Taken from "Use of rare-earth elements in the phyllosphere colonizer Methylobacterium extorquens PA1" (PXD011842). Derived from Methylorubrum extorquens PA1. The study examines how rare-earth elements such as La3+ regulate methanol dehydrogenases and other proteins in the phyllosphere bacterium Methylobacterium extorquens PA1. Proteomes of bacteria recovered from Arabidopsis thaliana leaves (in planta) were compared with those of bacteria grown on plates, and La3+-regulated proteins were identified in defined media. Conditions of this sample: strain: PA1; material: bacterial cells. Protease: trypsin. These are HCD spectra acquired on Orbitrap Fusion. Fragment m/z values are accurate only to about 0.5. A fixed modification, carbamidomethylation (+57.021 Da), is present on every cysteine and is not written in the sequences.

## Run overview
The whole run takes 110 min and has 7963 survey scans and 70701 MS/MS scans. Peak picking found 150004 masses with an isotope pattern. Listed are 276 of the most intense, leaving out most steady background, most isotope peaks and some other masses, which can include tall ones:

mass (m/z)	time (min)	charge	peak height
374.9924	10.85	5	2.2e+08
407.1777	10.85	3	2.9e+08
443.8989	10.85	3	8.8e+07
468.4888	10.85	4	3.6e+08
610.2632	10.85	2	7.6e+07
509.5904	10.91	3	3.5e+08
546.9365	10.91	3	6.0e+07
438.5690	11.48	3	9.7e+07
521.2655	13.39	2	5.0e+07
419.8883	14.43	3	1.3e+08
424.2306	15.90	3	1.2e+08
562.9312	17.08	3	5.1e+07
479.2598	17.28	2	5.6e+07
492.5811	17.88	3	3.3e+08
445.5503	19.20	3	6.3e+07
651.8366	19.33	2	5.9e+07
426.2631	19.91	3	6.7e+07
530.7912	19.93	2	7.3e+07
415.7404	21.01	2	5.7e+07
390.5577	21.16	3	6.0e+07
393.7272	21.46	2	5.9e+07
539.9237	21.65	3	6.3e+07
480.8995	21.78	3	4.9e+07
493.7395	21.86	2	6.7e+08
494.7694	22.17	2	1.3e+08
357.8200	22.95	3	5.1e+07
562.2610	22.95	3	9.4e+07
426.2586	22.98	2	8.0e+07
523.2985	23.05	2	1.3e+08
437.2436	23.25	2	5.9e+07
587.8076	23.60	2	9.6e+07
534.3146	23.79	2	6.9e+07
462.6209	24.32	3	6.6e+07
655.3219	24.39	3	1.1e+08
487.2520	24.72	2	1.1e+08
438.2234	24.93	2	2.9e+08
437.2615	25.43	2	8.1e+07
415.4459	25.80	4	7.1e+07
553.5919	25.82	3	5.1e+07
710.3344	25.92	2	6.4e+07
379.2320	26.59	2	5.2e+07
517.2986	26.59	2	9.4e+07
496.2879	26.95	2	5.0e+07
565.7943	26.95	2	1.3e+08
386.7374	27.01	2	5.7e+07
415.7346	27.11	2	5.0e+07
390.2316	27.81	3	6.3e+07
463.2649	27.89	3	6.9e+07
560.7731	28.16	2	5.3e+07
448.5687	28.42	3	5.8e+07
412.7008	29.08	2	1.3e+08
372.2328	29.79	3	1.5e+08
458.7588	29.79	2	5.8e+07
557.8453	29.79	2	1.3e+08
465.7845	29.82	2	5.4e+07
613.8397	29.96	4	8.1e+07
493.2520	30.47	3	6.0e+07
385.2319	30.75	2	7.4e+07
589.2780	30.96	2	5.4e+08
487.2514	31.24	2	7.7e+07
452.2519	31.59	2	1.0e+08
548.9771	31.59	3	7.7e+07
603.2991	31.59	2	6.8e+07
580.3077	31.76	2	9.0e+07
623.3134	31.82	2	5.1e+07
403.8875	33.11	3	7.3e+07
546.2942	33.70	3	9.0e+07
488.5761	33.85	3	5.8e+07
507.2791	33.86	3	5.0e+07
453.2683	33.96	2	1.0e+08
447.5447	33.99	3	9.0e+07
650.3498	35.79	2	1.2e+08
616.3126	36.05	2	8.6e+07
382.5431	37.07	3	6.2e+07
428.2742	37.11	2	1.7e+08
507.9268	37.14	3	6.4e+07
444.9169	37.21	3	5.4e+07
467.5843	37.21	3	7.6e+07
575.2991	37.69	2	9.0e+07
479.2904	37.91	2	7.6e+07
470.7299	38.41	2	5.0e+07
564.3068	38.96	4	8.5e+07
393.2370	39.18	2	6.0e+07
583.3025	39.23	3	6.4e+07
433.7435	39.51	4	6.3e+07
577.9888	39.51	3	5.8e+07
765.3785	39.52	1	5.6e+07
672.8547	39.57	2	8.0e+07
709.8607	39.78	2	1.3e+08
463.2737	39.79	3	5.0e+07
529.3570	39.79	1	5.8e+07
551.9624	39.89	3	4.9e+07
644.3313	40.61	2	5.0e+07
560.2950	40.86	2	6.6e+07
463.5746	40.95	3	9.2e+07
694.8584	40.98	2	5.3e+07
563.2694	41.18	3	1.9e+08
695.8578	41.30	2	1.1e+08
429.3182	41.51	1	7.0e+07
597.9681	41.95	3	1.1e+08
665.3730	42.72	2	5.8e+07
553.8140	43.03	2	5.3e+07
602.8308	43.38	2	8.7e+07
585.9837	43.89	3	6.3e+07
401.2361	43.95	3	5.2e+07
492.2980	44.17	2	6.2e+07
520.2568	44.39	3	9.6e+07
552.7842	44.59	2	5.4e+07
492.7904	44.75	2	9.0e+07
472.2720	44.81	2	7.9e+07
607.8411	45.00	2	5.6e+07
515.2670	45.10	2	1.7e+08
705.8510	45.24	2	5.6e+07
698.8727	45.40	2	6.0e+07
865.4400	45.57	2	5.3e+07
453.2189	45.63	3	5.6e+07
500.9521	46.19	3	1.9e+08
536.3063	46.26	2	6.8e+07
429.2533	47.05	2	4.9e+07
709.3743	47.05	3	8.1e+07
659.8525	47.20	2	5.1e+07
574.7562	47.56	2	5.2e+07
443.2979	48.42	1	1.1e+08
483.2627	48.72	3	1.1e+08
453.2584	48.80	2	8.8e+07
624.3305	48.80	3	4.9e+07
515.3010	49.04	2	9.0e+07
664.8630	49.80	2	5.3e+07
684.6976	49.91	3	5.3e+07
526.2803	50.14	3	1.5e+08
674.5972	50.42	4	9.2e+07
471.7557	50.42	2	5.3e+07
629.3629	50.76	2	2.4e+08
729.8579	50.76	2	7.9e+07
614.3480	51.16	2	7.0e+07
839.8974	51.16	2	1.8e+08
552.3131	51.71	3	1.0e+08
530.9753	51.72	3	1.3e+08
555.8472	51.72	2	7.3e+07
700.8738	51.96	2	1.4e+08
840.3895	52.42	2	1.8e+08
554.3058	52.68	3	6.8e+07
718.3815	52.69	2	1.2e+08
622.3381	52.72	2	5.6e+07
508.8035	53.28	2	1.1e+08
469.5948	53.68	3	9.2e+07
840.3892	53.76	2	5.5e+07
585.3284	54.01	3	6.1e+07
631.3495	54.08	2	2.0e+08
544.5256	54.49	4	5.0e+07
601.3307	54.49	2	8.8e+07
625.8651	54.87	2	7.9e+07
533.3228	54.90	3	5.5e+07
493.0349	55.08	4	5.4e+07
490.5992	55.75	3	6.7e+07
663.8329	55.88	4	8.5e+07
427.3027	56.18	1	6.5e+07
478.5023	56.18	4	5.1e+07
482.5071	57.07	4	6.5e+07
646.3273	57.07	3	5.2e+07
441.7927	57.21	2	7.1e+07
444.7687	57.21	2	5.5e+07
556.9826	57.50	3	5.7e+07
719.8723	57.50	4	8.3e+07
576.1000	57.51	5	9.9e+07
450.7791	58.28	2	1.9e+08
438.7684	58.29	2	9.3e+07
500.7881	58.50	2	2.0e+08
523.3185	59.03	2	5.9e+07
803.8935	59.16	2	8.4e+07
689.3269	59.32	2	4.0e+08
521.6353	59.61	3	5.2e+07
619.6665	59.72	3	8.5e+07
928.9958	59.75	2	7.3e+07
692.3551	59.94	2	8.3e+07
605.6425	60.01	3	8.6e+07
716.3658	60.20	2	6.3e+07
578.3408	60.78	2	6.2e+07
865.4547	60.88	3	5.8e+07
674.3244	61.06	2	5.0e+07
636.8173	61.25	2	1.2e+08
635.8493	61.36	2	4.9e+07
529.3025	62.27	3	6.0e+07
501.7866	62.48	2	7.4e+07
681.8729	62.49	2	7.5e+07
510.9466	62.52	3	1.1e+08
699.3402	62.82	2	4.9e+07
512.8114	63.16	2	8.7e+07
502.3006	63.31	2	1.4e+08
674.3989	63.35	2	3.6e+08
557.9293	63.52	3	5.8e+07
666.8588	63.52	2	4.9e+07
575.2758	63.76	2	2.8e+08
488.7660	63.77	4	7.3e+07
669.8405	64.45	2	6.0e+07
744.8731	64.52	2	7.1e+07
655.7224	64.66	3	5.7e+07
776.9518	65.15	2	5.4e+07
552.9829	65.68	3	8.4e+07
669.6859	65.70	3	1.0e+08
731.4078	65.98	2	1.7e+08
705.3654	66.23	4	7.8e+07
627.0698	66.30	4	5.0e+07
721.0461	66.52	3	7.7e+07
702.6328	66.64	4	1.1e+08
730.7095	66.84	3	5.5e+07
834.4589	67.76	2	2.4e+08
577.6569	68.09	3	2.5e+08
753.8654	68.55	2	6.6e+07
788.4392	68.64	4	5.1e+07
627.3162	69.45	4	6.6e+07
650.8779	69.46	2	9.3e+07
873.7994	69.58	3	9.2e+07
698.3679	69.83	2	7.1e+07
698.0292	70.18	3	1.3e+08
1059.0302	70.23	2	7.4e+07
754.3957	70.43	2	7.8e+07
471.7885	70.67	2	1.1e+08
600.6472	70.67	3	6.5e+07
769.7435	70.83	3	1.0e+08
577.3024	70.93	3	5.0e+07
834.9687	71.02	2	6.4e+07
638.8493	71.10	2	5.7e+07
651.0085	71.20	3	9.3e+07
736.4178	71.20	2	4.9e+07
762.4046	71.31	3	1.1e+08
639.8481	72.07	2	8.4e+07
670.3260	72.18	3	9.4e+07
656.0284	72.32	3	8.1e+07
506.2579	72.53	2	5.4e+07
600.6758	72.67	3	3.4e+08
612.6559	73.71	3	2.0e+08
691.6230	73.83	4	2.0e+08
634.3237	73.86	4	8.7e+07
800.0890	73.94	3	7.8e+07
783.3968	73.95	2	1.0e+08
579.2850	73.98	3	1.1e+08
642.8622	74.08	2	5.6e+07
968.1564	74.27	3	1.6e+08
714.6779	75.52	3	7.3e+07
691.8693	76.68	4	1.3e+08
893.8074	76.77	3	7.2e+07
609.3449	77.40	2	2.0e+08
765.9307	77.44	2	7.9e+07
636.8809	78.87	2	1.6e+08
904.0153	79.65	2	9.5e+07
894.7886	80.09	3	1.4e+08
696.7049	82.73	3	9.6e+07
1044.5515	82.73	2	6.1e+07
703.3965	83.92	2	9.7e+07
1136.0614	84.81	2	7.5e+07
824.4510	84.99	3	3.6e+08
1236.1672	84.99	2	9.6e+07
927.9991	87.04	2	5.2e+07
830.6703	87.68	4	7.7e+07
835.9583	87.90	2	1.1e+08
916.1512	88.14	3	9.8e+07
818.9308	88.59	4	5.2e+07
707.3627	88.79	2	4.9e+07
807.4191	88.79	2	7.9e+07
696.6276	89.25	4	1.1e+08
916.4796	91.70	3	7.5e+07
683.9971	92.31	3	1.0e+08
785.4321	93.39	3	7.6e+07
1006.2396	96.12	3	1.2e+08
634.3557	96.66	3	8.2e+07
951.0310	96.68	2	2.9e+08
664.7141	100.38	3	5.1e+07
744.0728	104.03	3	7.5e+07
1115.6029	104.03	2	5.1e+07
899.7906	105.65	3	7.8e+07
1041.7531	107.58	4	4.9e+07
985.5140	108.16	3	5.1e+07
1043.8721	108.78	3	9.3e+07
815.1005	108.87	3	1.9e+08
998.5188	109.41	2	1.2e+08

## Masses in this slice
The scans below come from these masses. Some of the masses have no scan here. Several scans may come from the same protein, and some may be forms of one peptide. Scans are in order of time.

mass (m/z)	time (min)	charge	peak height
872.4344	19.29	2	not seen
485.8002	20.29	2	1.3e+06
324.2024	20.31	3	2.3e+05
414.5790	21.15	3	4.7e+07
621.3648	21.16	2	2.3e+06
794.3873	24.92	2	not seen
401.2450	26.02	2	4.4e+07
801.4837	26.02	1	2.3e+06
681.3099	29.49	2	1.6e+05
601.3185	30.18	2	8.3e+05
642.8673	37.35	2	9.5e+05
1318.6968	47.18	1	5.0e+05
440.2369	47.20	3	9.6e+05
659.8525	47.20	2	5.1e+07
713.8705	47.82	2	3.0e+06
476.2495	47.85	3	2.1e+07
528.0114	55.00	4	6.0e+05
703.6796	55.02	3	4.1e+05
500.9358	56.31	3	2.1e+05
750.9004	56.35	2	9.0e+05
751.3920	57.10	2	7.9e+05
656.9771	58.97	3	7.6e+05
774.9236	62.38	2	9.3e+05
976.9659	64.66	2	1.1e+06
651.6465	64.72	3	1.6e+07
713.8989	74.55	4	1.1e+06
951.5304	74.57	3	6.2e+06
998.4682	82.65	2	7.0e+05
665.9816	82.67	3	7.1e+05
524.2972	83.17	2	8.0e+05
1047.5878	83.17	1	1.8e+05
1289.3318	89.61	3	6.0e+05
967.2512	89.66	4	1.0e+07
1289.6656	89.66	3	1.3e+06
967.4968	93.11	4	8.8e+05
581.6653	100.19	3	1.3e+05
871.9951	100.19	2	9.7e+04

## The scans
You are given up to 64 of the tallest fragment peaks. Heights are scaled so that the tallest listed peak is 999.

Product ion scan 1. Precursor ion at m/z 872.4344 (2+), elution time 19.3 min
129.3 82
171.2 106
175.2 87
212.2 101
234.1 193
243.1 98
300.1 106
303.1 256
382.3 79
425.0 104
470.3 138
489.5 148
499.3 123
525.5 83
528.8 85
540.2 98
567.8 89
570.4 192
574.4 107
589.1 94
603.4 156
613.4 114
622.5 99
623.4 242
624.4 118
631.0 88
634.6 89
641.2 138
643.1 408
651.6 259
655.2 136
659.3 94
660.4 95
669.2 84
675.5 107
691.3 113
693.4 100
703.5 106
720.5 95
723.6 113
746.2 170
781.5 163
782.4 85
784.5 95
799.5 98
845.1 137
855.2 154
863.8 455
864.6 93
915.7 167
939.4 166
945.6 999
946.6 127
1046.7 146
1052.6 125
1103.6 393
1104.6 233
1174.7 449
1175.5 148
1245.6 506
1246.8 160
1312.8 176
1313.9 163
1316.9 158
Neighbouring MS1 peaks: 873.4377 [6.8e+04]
Peaks accounted for: 945.6 (y8); 1245.6 (y12); 863.8 (prec-H2O(2+)); 1174.7 (y11); 1103.6 (y10); 303.1 (y2); 623.4 (b7-H2O or y12(2+)); 1104.6 (y10 13C); 570.4 (b6); 781.5 (b9-H2O); 1246.8 (y12 13C); 1316.9 (y13); 1175.5 (y11 13C); 1046.7 (y9); 641.2 (b7); 946.6 (y8 13C); 499.3 (b5); 613.4 (a7); 171.2 (b2); 300.1 (b3); 799.5 (b9); 720.5 (y6); 175.2 (y1)
Candidates:
* GLEQAAAGTPQSQSDKR: high, 99%

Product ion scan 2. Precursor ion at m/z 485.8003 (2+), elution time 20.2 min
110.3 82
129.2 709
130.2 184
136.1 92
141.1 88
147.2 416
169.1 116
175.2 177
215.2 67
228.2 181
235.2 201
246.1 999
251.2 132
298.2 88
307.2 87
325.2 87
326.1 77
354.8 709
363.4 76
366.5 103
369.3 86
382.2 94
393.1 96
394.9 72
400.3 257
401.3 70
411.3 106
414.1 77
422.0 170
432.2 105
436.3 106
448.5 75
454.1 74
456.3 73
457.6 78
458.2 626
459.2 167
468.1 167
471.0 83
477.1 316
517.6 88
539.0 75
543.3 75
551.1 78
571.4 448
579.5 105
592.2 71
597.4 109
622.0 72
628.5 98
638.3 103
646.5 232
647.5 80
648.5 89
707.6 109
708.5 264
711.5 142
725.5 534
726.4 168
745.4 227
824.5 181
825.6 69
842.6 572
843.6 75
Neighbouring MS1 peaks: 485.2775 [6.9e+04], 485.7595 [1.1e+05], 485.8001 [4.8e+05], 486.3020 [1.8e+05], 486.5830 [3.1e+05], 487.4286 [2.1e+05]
Peaks accounted for: 246.1 (y2); 129.2 (y1-H2O); 842.6 (y8); 725.5 (b7); 147.2 (y1); 477.1 (prec-H2O(2+)); 708.5 (b7-NH3); 646.5 (y6); 745.4 (y7); 228.2 (y2-H2O); 824.5 (b8); 422.0 (y8(2+)); 726.4 (b7 13C); 707.6 (b7-H2O); 432.2 (y4); 628.5 (y6-H2O); 307.2 (b3-H2O); 325.2 (b3); 647.5 (y6 13C); 363.4 (b7(2+)); 843.6 (y8 13C)
Candidates:
* KPVTLADVK: high, 99%

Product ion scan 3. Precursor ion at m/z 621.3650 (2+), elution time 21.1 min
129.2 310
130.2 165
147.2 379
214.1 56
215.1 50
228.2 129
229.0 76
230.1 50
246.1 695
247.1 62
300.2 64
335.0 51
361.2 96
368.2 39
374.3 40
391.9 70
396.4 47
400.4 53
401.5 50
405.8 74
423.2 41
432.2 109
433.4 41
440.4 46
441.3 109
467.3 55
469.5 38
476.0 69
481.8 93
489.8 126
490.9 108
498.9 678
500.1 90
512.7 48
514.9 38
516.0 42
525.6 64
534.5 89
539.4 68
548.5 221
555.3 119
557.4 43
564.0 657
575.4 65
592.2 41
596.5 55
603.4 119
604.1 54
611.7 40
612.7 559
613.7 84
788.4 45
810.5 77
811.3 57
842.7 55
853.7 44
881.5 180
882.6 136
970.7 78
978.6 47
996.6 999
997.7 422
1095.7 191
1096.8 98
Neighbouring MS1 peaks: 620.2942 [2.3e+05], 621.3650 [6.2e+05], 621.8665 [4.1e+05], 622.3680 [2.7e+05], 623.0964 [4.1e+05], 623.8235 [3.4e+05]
Compared with scan 2, this peptide measures about 271.13 Da heavier. Recurring here: that scan's y1, y2 and y4. Shifted by that mass, divided by the ion's charge: scan 2's b7 to 996.6 (b9 here), b7(2+) to 498.9 (b9(2+) here), b8 to 1095.7 (b10 here).
Peaks accounted for: 996.6 (b9); 246.1 (y2); 498.9 (b9(2+)); 564.0 (y10(2+)); 612.7 (prec-H2O(2+)); 997.7 (b9 13C); 147.2 (y1); 129.2 (y1-H2O); 548.5 (b10(2+)); 1095.7 (b10); 881.5 (b8); 228.2 (y2-H2O); 441.3 (b8(2+)); 432.2 (y4); 1096.8 (b10 13C); 361.2 (y3); 970.7 (y9); 810.5 (b7); 978.6 (b9-H2O); 433.4 (y4 13C)
Candidates:
* DRKPVTLADVK: high, 98%

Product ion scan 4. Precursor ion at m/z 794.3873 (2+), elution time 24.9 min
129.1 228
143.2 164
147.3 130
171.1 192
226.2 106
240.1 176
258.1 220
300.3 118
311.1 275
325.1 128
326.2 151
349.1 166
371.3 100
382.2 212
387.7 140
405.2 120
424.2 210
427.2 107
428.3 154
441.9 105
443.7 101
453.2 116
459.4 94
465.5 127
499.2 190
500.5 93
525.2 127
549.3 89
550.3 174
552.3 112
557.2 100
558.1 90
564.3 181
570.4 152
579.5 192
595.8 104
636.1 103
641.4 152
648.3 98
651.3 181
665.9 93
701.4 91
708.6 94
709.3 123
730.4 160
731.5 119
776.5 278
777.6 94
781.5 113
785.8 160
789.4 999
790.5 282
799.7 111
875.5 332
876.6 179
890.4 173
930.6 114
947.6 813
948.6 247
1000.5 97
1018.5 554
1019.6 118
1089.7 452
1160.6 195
Against scan 1, this peptide measures about 156.09 Da lighter. Shared peaks include scan 1's b2, b3, b5, b6 and b7. Moved by the same mass: scan 1's y2 to 147.3 (y1 here), y6 to 564.3 (y5 here), y8 to 789.4 (y7 here), y9 to 890.4 (y8 here), y10 to 947.6 (y9 here).
Peaks accounted for: 789.4 (y7); 947.6 (y9); 1018.5 (y10); 1089.7 (y11); 790.5 (y7 13C); 948.6 (y9 13C); 129.1 (y1-H2O); 1160.6 (y12); 171.1 (b2); 499.2 (b5); 564.3 (y5); 890.4 (y8); 349.1 (y3); 143.2 (a2); 428.3 (b4); 570.4 (b6); 641.4 (b7); 147.3 (y1); 709.3 (y14(2+)); 300.3 (b3); 1019.6 (y10 13C); 552.3 (b6-H2O); 1000.5 (y10-H2O)
Candidates:
* GLEQAAAGTPQSQSDK: high, 99%

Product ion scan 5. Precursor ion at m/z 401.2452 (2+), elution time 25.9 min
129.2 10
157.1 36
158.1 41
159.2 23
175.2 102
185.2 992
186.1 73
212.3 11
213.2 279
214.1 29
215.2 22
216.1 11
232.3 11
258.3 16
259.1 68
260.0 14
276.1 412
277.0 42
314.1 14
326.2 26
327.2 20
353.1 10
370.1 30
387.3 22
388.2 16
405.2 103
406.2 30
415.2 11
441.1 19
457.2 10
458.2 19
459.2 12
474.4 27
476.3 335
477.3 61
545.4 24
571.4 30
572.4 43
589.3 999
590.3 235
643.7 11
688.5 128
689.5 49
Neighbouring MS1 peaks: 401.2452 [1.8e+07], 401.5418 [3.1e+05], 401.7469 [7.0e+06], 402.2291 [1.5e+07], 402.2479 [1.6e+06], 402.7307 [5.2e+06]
Peaks accounted for: 589.3 (y5); 185.2 (a2); 276.1 (y2); 476.3 (y4); 213.2 (b2); 590.3 (y5 13C); 688.5 (y6); 405.2 (y3); 175.2 (y1); 259.1 (y2-NH3); 477.3 (y4 13C); 689.5 (y6 13C); 572.4 (y5-NH3); 158.1 (y1-NH3); 157.1 (y1-H2O); 571.4 (y5-H2O); 406.2 (y3 13C); 326.2 (b3); 387.3 (y3-H2O)
Candidates:
* IVIAETR: high, 99%

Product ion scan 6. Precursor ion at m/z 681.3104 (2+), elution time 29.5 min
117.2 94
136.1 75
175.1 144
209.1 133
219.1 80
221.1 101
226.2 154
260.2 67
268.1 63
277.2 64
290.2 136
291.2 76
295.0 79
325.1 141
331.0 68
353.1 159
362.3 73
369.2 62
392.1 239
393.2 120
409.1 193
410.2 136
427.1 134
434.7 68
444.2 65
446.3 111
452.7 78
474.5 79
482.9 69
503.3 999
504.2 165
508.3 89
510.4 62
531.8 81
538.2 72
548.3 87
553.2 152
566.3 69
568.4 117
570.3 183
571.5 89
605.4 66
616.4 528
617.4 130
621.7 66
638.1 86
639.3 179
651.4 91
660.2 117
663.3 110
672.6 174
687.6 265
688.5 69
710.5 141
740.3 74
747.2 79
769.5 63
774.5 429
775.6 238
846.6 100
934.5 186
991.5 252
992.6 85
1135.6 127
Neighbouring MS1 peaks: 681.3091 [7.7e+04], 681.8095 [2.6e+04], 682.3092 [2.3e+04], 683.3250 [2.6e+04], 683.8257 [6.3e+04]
Peaks accounted for: 503.3 (y5); 616.4 (y6); 774.5 (y8); 687.6 (y7); 991.5 (y10); 775.6 (y8 13C); 934.5 (y9); 570.3 (b6-H2O); 672.6 (prec-H2O(2+)); 504.2 (y5 13C); 353.1 (b4-H2O); 175.1 (y1); 290.2 (y2); 209.1 (b2-H2O); 617.4 (y6 13C); 1135.6 (y12); 568.4 (y12(2+)); 446.3 (y4); 571.5 (b6-H2O 13C); 992.6 (y10 13C); 688.5 (y7 13C)
Candidates:
* EPGSGCSAIGGVDR: high, 99%

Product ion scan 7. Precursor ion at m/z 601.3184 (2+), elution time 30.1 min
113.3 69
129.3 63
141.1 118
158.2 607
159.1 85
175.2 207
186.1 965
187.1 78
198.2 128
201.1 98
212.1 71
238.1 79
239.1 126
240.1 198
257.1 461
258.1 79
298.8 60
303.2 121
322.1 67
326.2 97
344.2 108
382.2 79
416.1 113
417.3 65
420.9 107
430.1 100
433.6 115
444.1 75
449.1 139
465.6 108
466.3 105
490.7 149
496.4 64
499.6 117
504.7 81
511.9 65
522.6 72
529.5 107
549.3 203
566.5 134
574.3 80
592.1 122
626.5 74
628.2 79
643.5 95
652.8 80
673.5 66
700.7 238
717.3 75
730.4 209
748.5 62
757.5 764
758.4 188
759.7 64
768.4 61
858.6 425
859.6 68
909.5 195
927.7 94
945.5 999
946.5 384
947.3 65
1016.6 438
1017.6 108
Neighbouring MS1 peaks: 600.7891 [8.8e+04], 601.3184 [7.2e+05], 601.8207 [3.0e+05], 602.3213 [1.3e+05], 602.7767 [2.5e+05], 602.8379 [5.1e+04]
Peaks accounted for: 945.5 (y9); 186.1 (b2); 757.5 (y7); 158.2 (a2); 257.1 (b3); 1016.6 (y10); 858.6 (y8); 946.5 (y9 13C); 175.2 (y1); 240.1 (b3-NH3); 758.4 (y7 13C); 239.1 (b3-H2O); 303.2 (y2); 1017.6 (y10 13C); 344.2 (b4); 529.5 (y4); 420.9 (y8-H2O(2+)); 326.2 (b4-H2O); 643.5 (y5); 927.7 (y9-H2O); 626.5 (y5-NH3); 859.6 (y8 13C); 768.4 (b9-H2O)
Candidates:
* NAASTGGNLLQR: high, 99%

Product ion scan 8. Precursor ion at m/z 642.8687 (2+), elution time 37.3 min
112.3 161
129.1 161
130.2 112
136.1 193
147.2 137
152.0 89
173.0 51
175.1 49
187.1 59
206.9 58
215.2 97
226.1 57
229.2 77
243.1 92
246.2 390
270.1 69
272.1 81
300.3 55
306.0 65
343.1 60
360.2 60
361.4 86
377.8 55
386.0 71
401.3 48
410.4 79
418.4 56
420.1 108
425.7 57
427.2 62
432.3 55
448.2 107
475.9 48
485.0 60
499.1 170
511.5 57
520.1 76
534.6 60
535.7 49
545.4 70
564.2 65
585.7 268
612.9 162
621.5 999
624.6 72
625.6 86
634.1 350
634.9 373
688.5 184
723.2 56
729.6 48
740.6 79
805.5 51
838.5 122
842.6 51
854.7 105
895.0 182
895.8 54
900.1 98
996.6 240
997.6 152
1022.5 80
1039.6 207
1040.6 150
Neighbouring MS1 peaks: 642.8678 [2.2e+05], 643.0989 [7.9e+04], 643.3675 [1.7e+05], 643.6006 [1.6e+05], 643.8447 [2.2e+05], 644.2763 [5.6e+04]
Relative to scan 3, this peptide measures about 43.01 Da heavier. Shared peaks include scan 3's y1, y2, y3 and y4. Shifted by that mass, divided by the ion's charge: that scan's b9 to 1039.6, y10(2+) to 585.7.
Peaks accounted for: 621.5 (b5-H2O); 246.2 (y2); 634.1 (prec-H2O(2+)); 585.7 (y10(2+)); 996.6 (y9-NH3); 1039.6 (b9); 129.1 (y1-H2O); 997.6 (y9-NH3 13C); 1040.6 (b9 13C); 147.2 (y1); 361.4 (y3); 272.1 (b2); 1022.5 (b9-NH3); 740.6 (b6); 229.2 (y2-NH3); 545.4 (y5); 432.3 (y4); 842.6 (y8)
Candidates:
* DRK[+43.0058]PVTLADVK: fairly high, 85%
* another sequence or form: very low, 15%

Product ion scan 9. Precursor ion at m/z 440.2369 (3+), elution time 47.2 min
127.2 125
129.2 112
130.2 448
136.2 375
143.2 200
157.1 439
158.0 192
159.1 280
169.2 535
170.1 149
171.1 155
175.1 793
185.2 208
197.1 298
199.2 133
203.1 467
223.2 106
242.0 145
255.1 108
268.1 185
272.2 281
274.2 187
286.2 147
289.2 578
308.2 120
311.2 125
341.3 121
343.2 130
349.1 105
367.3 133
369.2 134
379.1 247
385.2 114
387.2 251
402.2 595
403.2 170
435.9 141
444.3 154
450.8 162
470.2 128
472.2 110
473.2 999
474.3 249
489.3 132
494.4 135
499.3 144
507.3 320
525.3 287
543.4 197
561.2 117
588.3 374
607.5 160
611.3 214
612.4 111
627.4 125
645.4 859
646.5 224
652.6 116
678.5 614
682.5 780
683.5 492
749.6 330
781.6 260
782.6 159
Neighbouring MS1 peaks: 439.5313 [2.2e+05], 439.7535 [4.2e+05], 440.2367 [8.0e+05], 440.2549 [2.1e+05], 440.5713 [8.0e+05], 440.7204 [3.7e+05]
Peaks accounted for: 473.2 (y4); 645.4 (y6); 175.1 (y1); 402.2 (y3); 289.2 (y2); 203.1 (b2); 157.1 (y1-H2O); 588.3 (y5); 272.2 (y2-NH3 or b6-H2O(2+)); 387.2 (b4-H2O); 474.3 (y4 13C); 646.5 (y6 13C); 403.2 (y3 13C); 286.2 (b3-H2O); 385.2 (y3-NH3)
Candidates:
* TTTTVGLGDALNR: high, 99%

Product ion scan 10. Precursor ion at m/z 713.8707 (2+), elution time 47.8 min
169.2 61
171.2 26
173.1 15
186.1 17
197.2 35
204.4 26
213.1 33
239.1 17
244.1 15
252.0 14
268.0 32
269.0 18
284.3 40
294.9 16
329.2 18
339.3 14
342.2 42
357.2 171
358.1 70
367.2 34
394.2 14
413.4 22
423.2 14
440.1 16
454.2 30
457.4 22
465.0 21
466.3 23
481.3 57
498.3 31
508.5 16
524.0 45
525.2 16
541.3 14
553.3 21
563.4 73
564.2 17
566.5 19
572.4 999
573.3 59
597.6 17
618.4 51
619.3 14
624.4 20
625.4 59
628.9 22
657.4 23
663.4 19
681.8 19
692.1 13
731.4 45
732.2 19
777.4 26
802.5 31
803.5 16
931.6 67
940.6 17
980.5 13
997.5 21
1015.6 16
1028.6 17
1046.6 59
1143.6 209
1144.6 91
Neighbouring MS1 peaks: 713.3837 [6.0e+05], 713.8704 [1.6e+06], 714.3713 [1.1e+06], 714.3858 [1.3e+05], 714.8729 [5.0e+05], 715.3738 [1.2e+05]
Peaks accounted for: 572.4 (y10(2+)); 1143.6 (y10); 1144.6 (y10 13C); 931.6 (y8); 1046.6 (y9); 625.4 (b6); 481.3 (y4); 618.4 (y5); 524.0 (y9(2+)); 731.4 (y6); 284.3 (b3); 367.2 (y3); 802.5 (y7); 171.2 (b2); 657.4 (y12(2+)); 466.3 (y8(2+)); 628.9 (y11(2+)); 803.5 (y7 13C); 619.3 (y5 13C)
Candidates:
* LGIPDEALHNYGK: high, 99%

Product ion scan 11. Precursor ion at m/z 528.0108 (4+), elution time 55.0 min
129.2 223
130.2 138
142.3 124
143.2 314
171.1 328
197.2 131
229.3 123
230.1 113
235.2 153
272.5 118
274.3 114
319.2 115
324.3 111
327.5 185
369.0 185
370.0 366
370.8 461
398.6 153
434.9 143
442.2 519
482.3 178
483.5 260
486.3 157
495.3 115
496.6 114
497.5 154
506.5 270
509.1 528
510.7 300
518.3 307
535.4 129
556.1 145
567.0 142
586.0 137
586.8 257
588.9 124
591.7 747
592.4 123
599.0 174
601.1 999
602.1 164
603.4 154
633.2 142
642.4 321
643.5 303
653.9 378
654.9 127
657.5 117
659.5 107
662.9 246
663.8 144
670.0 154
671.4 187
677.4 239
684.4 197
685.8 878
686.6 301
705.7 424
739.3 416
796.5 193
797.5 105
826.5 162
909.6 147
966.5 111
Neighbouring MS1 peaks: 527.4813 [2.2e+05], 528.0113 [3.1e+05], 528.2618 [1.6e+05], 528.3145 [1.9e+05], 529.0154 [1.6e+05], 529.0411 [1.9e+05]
Peaks accounted for: 601.1 (b10(2+)); 685.8 (b12(2+)); 509.1 (b8(2+)); 739.3 (y6); 642.4 (y5); 129.2 (a1 or y1-H2O); 796.5 (y7); 327.5 (b3); 482.3 (y4); 826.5 (y14(2+)); 909.6 (y8); 657.5 (b11(2+)); 797.5 (y7 13C)
Candidates:
* RAVMCLREPSLGPCFGMK: high, 99%

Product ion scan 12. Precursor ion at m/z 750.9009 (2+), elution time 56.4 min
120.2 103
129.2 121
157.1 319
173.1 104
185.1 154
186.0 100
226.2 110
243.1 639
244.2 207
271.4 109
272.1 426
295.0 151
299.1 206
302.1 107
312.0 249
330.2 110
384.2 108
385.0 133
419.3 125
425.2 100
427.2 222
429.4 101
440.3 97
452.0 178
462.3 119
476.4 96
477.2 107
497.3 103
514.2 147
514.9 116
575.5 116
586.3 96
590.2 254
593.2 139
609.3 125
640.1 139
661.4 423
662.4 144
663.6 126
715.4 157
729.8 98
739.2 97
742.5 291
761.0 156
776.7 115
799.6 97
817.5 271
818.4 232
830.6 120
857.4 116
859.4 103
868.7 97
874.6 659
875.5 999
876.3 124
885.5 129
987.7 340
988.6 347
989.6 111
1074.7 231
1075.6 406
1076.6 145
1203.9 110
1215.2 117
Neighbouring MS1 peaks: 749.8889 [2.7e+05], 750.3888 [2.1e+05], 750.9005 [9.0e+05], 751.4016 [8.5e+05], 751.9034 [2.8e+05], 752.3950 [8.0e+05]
Peaks accounted for: 874.6 (y9); 272.1 (y2); 661.4 (y6); 987.7 (y10); 157.1 (a2); 817.5 (y8); 590.2 (y5); 1074.7 (y11); 427.2 (b4); 299.1 (b3); 715.4 (y14(2+)); 185.1 (b2); 514.2 (b5); 662.4 (y6 13C); 609.3 (b6-H2O); 419.3 (y3); 857.4 (y9-NH3); 271.4 (a3); 497.3 (b5-NH3); 120.2 (imm F); 476.4 (y4)
Candidates:
* AINQSLGGVANGFPR: high, 99%

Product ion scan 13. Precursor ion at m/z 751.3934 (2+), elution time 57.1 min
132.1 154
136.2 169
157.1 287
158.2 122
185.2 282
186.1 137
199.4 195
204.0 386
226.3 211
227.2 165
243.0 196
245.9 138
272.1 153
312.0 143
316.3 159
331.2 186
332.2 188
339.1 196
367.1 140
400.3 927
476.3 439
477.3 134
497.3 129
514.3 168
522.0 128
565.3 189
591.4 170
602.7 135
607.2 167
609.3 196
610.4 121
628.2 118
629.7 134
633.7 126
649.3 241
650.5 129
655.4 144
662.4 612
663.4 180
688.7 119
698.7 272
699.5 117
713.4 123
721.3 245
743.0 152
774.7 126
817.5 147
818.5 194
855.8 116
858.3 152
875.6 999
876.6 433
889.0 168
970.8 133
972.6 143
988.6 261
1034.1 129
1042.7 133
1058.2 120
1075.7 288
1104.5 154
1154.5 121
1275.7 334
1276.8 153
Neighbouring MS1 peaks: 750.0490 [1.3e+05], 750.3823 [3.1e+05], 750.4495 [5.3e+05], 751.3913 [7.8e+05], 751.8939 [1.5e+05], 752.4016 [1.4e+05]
Compared with scan 12, this peptide measures about 0.99 Da heavier. Recurring here: that scan's b2, b5 and y4.
Peaks accounted for: 875.6 (y9); 662.4 (y6); 476.3 (y4); 876.6 (y9 13C); 1075.7 (y11); 157.1 (a2 or y1-H2O); 185.2 (b2); 988.6 (y10); 818.5 (y8); 663.4 (y6 13C); 591.4 (y5); 514.3 (b5); 602.7 (y12(2+)); 477.3 (y4 13C); 497.3 (b5-NH3)
Candidates:
* AINQSLGGVAN[+0.9840]GFPR: high, 98%

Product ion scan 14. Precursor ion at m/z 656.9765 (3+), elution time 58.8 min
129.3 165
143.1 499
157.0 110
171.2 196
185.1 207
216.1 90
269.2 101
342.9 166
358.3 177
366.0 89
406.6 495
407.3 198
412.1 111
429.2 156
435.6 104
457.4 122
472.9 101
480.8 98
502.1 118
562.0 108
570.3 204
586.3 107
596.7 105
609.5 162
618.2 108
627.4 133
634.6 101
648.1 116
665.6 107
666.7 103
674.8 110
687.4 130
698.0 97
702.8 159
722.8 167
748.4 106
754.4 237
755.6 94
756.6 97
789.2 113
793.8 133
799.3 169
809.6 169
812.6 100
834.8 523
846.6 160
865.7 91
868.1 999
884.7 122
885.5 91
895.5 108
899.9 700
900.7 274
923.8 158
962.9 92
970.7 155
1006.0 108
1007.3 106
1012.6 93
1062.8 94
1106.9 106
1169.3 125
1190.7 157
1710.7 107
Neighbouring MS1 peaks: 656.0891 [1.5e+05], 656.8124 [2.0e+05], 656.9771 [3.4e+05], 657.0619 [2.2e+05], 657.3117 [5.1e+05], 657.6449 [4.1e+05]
Peaks accounted for: 899.9 (y15(2+)); 834.8 (y14(2+)); 143.1 (a2); 406.6 (y7(2+)); 754.4 (y13(2+)); 570.3 (b10-H2O(2+)); 171.2 (b2); 812.6 (y7); 698.0 (y12(2+)); 1012.6 (y9)
Candidates:
* AVMCLREPSLGPCFGM[+15.9949]K: high, 99%

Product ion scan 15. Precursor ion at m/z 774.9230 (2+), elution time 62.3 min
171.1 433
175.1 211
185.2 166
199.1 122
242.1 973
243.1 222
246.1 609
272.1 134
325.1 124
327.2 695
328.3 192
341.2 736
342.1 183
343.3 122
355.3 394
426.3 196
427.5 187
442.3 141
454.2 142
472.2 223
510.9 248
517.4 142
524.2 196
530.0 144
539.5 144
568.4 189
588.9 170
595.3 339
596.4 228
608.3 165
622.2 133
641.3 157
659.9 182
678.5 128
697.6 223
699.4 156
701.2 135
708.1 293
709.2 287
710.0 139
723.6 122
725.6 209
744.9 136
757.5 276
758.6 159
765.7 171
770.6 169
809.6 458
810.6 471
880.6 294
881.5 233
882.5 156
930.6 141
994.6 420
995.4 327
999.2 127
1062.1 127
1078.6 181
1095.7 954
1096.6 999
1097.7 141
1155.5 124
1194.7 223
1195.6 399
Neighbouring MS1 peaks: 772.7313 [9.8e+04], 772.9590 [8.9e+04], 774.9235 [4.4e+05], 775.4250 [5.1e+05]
Peaks accounted for: 242.1 (b3); 1095.7 (y10); 327.2 (a4); 246.1 (y2); 809.6 (y7); 171.1 (b2); 994.6 (y9); 355.3 (b4); 595.3 (y5); 995.4 (y9 13C); 880.6 (y8); 1194.7 (y11); 175.1 (y1); 426.3 (a5); 524.2 (y4); 1078.6 (y10-NH3); 454.2 (b5)
Candidates:
* IGALVTNATLAYDAR: high, 99%

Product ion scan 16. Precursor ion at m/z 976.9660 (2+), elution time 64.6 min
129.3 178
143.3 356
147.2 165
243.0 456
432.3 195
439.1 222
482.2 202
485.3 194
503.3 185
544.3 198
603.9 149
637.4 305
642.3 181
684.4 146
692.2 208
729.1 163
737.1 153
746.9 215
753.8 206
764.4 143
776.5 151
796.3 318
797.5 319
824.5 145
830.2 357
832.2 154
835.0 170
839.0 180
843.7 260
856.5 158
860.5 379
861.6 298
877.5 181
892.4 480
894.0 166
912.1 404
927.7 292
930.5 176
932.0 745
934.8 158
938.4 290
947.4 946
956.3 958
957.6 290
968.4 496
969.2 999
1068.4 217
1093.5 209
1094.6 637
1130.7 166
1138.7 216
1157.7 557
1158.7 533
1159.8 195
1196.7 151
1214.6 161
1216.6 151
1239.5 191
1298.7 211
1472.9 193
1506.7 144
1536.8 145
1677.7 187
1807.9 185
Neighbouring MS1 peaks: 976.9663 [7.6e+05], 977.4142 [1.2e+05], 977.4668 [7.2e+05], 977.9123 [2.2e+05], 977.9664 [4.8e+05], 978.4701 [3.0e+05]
Compared with scan 11, this peptide measures about 156.10 Da lighter. Shared peaks include scan 11's y4, y5 and y7.
Peaks accounted for: 1157.7 (b10); 968.4 (prec-H2O(2+)); 860.5 (b7); 143.3 (a2); 796.3 (y7); 1093.5 (y10); 482.2 (y4); 642.3 (y5); 129.3 (y1-H2O); 147.2 (y1); 1214.6 (b11); 1196.7 (b11-H2O)
Candidates:
* AVMCLREPSLGPCFGMK: fairly high, 90%

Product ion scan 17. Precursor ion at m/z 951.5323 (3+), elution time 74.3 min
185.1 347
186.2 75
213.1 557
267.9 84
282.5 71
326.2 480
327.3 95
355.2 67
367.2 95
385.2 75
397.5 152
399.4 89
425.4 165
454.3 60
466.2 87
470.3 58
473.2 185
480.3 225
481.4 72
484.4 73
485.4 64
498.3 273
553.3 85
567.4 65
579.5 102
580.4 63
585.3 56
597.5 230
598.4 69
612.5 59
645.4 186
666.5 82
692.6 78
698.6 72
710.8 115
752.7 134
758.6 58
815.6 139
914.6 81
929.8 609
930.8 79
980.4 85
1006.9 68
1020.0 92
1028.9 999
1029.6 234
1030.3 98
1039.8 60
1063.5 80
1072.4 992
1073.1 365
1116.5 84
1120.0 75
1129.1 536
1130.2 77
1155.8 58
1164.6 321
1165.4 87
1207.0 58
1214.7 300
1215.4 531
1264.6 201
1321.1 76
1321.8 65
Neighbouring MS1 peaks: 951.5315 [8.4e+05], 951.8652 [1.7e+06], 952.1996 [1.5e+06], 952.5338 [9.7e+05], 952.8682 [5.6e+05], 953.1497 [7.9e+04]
Peaks accounted for: 1028.9 (y21(2+)); 1072.4 (y22(2+)); 929.8 (y19(2+)); 213.1 (b2); 326.2 (b3); 185.1 (a2); 1164.6 (y24(2+)); 1214.7 (y25(2+)); 498.3 (a5 or b10(2+)); 597.5 (b6); 1264.6 (y26(2+)); 645.4 (y6); 473.2 (y4); 425.4 (b4); 815.6 (y8); 752.7 (y15(2+)); 579.5 (b6-H2O); 399.4 (b8(2+) or y8-H2O(2+)); 980.4 (y20(2+)); 1116.5 (y11); 666.5 (b14-H2O(2+)); 914.6 (y9); 692.6 (b7-H2O); 1321.1 (y27(2+)); 385.2 (y3-NH3); 598.4 (b6 13C); 758.6 (y7)
Candidates:
* LVLVTAISPTPAGEGKTTTTVGLGDALNR: high, 99%

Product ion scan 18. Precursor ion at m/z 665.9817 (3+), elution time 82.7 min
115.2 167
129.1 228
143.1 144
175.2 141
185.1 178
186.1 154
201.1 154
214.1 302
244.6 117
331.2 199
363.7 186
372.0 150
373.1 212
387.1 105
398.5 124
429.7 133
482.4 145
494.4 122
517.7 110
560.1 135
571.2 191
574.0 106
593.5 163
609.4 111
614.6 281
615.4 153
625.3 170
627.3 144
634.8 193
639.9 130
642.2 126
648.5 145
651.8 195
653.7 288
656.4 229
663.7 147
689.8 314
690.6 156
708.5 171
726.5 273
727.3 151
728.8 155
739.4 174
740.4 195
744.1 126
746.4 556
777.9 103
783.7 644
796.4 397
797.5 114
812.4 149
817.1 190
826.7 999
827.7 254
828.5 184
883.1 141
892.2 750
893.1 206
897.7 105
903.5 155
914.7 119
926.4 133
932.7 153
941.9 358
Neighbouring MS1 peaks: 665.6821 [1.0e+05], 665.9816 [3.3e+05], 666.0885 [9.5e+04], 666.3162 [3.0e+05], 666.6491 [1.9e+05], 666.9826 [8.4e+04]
Against scan 16, the neutral mass is about 43.01 Da heavier. The peaks in common include scan 16's y4, y5 and y7. Shifted by that mass: scan 16's b7 to 903.5.
Peaks accounted for: 826.7 (y14(2+)); 892.2 (y15(2+)); 746.4 (y13(2+)); 796.4 (y7); 941.9 (y16(2+)); 689.8 (y12(2+)); 214.1 (b2); 129.1 (y1-H2O); 739.4 (y6); 625.3 (y5-NH3); 115.2 (b1); 903.5 (b7); 482.4 (y4); 642.2 (y5); 797.5 (y7 13C)
Candidates:
* [+43.0058]-AVMCLREPSLGPCFGMK: fairly high, 85%
* another sequence or form: very low, 15%

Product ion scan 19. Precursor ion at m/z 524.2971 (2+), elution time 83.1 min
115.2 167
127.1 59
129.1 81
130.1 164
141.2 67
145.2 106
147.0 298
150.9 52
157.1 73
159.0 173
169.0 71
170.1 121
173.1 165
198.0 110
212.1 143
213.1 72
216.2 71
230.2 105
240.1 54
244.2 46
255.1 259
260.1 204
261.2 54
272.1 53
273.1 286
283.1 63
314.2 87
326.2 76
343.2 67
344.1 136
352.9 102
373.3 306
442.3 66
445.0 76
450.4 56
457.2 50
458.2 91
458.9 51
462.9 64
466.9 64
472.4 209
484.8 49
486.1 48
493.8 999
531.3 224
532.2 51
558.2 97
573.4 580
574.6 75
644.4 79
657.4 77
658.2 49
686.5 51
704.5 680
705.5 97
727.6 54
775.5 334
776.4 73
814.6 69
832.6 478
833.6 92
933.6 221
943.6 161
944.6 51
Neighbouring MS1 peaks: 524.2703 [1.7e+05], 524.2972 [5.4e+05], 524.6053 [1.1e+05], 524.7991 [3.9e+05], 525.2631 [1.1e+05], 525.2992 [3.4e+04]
Peaks accounted for: 704.5 (y6); 573.4 (y5); 832.6 (y8); 775.5 (y7); 373.3 (y3); 147.0 (y1); 273.1 (b3); 255.1 (b3-H2O); 933.6 (y9); 472.4 (y4); 260.1 (y2); 115.2 (b1); 130.1 (y1-NH3); 344.1 (b4); 198.0 (b2-H2O); 352.9 (y6(2+)); 558.2 (b6-H2O); 705.5 (y6 13C); 833.6 (y8 13C); 129.1 (y1-H2O); 657.4 (b7-H2O); 326.2 (b4-H2O); 574.6 (y5 13C); 776.4 (y7 13C); 216.2 (b2); 814.6 (y8-H2O); 686.5 (y6-H2O); 457.2 (b5-H2O)
Candidates:
* [+43.0058]-ATGAMTVLLK: fairly high, 85%
* another sequence or form: very low, 15%

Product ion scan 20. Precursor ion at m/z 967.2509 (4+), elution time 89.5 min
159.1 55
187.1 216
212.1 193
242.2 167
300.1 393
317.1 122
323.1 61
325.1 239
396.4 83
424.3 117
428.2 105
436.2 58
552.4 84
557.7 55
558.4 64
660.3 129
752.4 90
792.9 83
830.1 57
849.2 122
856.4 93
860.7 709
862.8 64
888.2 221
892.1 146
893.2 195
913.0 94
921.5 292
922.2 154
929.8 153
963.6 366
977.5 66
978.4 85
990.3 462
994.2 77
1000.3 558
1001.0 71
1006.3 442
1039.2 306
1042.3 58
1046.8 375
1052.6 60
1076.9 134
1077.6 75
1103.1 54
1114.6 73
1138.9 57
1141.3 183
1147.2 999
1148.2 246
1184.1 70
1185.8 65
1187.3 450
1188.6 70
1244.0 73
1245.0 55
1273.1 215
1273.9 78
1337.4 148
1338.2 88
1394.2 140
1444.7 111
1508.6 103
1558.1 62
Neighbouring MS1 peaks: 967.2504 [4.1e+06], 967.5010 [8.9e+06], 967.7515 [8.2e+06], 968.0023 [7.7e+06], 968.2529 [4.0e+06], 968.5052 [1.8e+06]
Peaks accounted for: 1147.2 (y33(3+)); 990.3 (y19(2+)); 1187.3 (y23(2+)); 1006.3 (y29(3+)); 300.1 (b3); 1046.8 (y20(2+)); 963.6 (y28(3+)); 1039.2 (y30(3+)); 921.5 (y18(2+)); 888.2 (b17(2+)); 187.1 (b2); 1273.1 (y25(2+)); 893.2 (y17(2+)); 929.8 (y27(3+)); 1337.4 (y26(2+)); 892.1 (y26(3+)); 1394.2 (y27(2+)); 1076.9 (y31(3+)); 660.3 (y19(3+)); 849.2 (y25(3+)); 1444.7 (y28(2+)); 428.2 (b4); 1508.6 (y29(2+)); 752.4 (b7); 1244.0 (y24(2+)); 1114.6 (y10); 977.5 (y9); 1185.8 (y11); 1558.1 (y30(2+)); 1052.6 (a10); 1138.9 (y22(2+)); 830.1 (y24(3+)); 557.7 (y10(2+)); 159.1 (a2); 1103.1 (y21(2+))
Candidates:
* DALQPNLVQTLEGNPALIHGGPFANIAHGCNSVIATR: high, 99%

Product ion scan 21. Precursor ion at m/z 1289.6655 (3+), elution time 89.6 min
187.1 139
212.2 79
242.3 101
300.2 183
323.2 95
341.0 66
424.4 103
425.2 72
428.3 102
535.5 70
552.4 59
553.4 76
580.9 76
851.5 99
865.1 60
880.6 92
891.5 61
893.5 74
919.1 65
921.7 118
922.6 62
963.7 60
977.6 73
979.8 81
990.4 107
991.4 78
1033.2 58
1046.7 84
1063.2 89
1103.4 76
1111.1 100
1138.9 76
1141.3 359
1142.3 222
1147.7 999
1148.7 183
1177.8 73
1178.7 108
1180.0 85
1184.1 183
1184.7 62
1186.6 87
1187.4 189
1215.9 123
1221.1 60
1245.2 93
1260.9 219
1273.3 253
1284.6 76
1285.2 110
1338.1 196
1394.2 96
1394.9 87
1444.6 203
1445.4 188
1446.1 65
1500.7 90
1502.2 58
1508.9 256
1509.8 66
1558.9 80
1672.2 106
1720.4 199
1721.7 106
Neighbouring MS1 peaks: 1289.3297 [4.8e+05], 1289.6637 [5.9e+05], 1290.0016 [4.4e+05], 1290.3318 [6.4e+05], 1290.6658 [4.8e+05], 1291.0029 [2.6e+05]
Peaks accounted for: 1147.7 (y33(3+)); 1141.3 (y33-H2O(3+)); 1508.9 (y29(2+)); 1273.3 (y25(2+)); 1444.6 (y28(2+)); 1720.4 (y33(2+)); 1338.1 (y26(2+)); 1187.4 (y23(2+)); 300.2 (b3); 187.1 (b2); 1285.2 (b25(2+)); 1178.7 (y23-H2O(2+)); 990.4 (y19(2+)); 1672.2 (y32(2+)); 428.3 (b4); 851.5 (b8); 1394.2 (y27(2+)); 979.8 (b9); 1138.9 (y22(2+)); 893.5 (y17(2+)); 977.6 (y9); 1446.1 (b28(2+)); 865.1 (y16(2+)); 963.7 (y28(3+))
Candidates:
* DALQPNLVQTLEGNPALIHGGPFAN[+0.9840]IAHGCNSVIATR: low, 50%
* DALQPNLVQTLEGNPALIHGGPFANIAHGCN[+0.9840]SVIATR: very low, 35%
* another sequence or form: very low, 15%
Positional isomers that this scan does not fully resolve.

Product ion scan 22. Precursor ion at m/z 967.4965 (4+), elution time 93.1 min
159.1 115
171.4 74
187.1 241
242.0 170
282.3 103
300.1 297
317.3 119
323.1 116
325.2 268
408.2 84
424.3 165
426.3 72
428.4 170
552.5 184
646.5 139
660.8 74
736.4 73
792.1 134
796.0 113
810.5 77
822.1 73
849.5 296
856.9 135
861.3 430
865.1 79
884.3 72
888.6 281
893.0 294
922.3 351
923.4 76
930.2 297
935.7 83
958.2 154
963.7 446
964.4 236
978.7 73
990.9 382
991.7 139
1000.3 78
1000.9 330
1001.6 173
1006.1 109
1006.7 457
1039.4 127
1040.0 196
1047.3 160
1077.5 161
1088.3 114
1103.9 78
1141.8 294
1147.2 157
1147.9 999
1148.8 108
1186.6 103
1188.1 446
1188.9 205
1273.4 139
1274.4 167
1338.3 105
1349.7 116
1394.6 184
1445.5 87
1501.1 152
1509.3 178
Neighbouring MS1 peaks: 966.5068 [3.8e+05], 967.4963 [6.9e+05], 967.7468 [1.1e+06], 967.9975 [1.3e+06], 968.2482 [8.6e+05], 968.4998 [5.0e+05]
Against scan 20, this peptide measures about 0.98 Da heavier. Shared peaks include that scan's b4, y19(3+), y20(2+), y25(2+), y25(3+), y27(2+), y27(3+) and y30(3+).
Peaks accounted for: 1188.1 (y23(2+)); 990.9 (y19(2+)); 922.3 (y18(2+)); 930.2 (y27(3+)); 300.1 (b3); 849.5 (y25(3+)); 187.1 (b2); 1394.6 (y27(2+)); 428.4 (b4); 1047.3 (y20(2+)); 646.5 (y6); 1273.4 (y25(2+)); 792.1 (y23(3+)); 1039.4 (y30(3+)); 159.1 (a2); 1186.6 (y11); 282.3 (b3-H2O); 1445.5 (b28(2+)); 935.7 (b18-H2O(2+)); 865.1 (y16(2+)); 660.8 (y19(3+)); 978.7 (y9); 736.4 (y21(3+)); 426.3 (b8(2+))
Candidates:
* DALQPNLVQTLEGNPALIHGGPFANIAHGCN[+0.9840]SVIATR: medium, 80%
* another sequence or form: very low, 20%

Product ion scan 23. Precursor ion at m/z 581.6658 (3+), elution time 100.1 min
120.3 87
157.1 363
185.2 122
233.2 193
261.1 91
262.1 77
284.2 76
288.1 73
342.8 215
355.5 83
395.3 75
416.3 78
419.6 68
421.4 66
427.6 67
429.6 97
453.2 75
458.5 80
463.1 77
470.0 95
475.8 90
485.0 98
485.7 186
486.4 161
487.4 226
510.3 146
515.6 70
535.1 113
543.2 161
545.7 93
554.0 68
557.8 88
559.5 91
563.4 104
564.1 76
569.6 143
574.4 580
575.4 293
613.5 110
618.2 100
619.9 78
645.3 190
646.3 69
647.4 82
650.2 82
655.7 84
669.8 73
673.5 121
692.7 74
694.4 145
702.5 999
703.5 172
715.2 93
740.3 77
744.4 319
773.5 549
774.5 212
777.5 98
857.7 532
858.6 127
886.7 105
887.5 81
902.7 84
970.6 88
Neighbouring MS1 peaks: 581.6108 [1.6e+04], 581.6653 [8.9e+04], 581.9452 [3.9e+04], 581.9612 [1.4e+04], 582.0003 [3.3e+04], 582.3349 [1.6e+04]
Peaks accounted for: 702.5 (y7); 574.4 (y5); 773.5 (y8); 857.7 (b8); 157.1 (y1-H2O); 744.4 (b7); 575.4 (y5 13C); 487.4 (y4 or b4); 774.5 (y8 13C); 233.2 (a2); 645.3 (y6); 703.5 (y7 13C); 858.6 (b8 13C); 673.5 (b6); 886.7 (y9); 429.6 (b8(2+)); 261.1 (b2); 970.6 (b9); 416.3 (y3); 646.3 (y6 13C)
Candidates:
* YPLLADAILAGASAQLR: high, 99%

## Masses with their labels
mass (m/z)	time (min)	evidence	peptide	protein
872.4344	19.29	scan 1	GLEQAAAGTPQSQSDKR	Xanthine dehydrogenase family protein subunit M (A0AAX3WK62)
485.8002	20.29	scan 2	KPVTLADVK	fhs
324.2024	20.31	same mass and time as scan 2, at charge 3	KPVTLADVK	fhs
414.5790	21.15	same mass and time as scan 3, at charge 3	DRKPVTLADVK	fhs
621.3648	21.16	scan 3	DRKPVTLADVK	fhs
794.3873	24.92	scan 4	GLEQAAAGTPQSQSDK	Xanthine dehydrogenase family protein subunit M (A0AAX3WK62)
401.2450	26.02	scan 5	IVIAETR	fhs
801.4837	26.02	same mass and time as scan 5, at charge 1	IVIAETR	fhs
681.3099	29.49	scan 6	EPGSGCSAIGGVDR	Xanthine dehydrogenase family protein subunit M (A0AAX3WK62)
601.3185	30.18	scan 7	NAASTGGNLLQR	Xanthine dehydrogenase family protein subunit M (A0AAX3WK62)
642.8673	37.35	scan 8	DRK[+43.0058]PVTLADVK	fhs
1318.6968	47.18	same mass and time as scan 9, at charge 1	TTTTVGLGDALNR	fhs
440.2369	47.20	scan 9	TTTTVGLGDALNR	fhs
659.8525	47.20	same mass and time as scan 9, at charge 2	TTTTVGLGDALNR	fhs
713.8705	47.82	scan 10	LGIPDEALHNYGK	fhs
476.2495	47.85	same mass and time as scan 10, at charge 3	LGIPDEALHNYGK	fhs
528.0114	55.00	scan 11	RAVMCLREPSLGPCFGMK	fhs
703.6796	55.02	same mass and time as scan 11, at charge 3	RAVMCLREPSLGPCFGMK	fhs
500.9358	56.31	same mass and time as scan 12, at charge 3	AINQSLGGVANGFPR	fhs
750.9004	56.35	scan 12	AINQSLGGVANGFPR	fhs
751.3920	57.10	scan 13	AINQSLGGVAN[+0.9840]GFPR	fhs
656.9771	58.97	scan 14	AVMCLREPSLGPCFGM[+15.9949]K	fhs
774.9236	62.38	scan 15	IGALVTNATLAYDAR	Xanthine dehydrogenase family protein subunit M (A0AAX3WK62)
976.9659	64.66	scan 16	AVMCLREPSLGPCFGMK	fhs
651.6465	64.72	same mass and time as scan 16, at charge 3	AVMCLREPSLGPCFGMK	fhs
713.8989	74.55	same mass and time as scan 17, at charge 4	LVLVTAISPTPAGEGKTTTTVGLGDALNR	fhs
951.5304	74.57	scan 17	LVLVTAISPTPAGEGKTTTTVGLGDALNR	fhs
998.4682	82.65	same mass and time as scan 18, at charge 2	[+43.0058]-AVMCLREPSLGPCFGMK	fhs
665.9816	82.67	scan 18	[+43.0058]-AVMCLREPSLGPCFGMK	fhs
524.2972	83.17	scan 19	[+43.0058]-ATGAMTVLLK	fhs
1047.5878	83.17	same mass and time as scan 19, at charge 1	[+43.0058]-ATGAMTVLLK	fhs
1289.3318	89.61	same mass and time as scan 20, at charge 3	DALQPNLVQTLEGNPALIHGGPFANIAHGCNSVIATR	fhs
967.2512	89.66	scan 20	DALQPNLVQTLEGNPALIHGGPFANIAHGCNSVIATR	fhs
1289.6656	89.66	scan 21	DALQPNLVQTLEGNPALIHGGPFAN[+0.9840]IAHGCNSVIATR (site uncertain)	fhs
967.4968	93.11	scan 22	DALQPNLVQTLEGNPALIHGGPFANIAHGCN[+0.9840]SVIATR (uncertain)	fhs, if the peptide is right
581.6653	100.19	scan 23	YPLLADAILAGASAQLR	Xanthine dehydrogenase family protein subunit M (A0AAX3WK62)
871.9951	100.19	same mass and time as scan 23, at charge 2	YPLLADAILAGASAQLR	Xanthine dehydrogenase family protein subunit M (A0AAX3WK62)

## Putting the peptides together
- Scans 1, 4, 6, 7, 15 and 23: 6 peptides of Xanthine dehydrogenase family protein subunit M (KEC54_04170, A0AAX3WK62, Methylorubrum extorquens). These scans cover residues 68-82, 87-115, 132-145 and 320-336 of its 338 residues.
- Scans 2, 3, 5, 8, 9, 10, 11, 12, 13, 14, 16, 17, 18, 19, 20 and 21: 11 peptides of Formate--tetrahydrofolate ligase (fhs, A9VZT0, Methylorubrum extorquens). These scans cover residues 23-35, 56-84, 88-105, 176-190 and 222-286 of its 557 residues. Scan 22 may belong here too.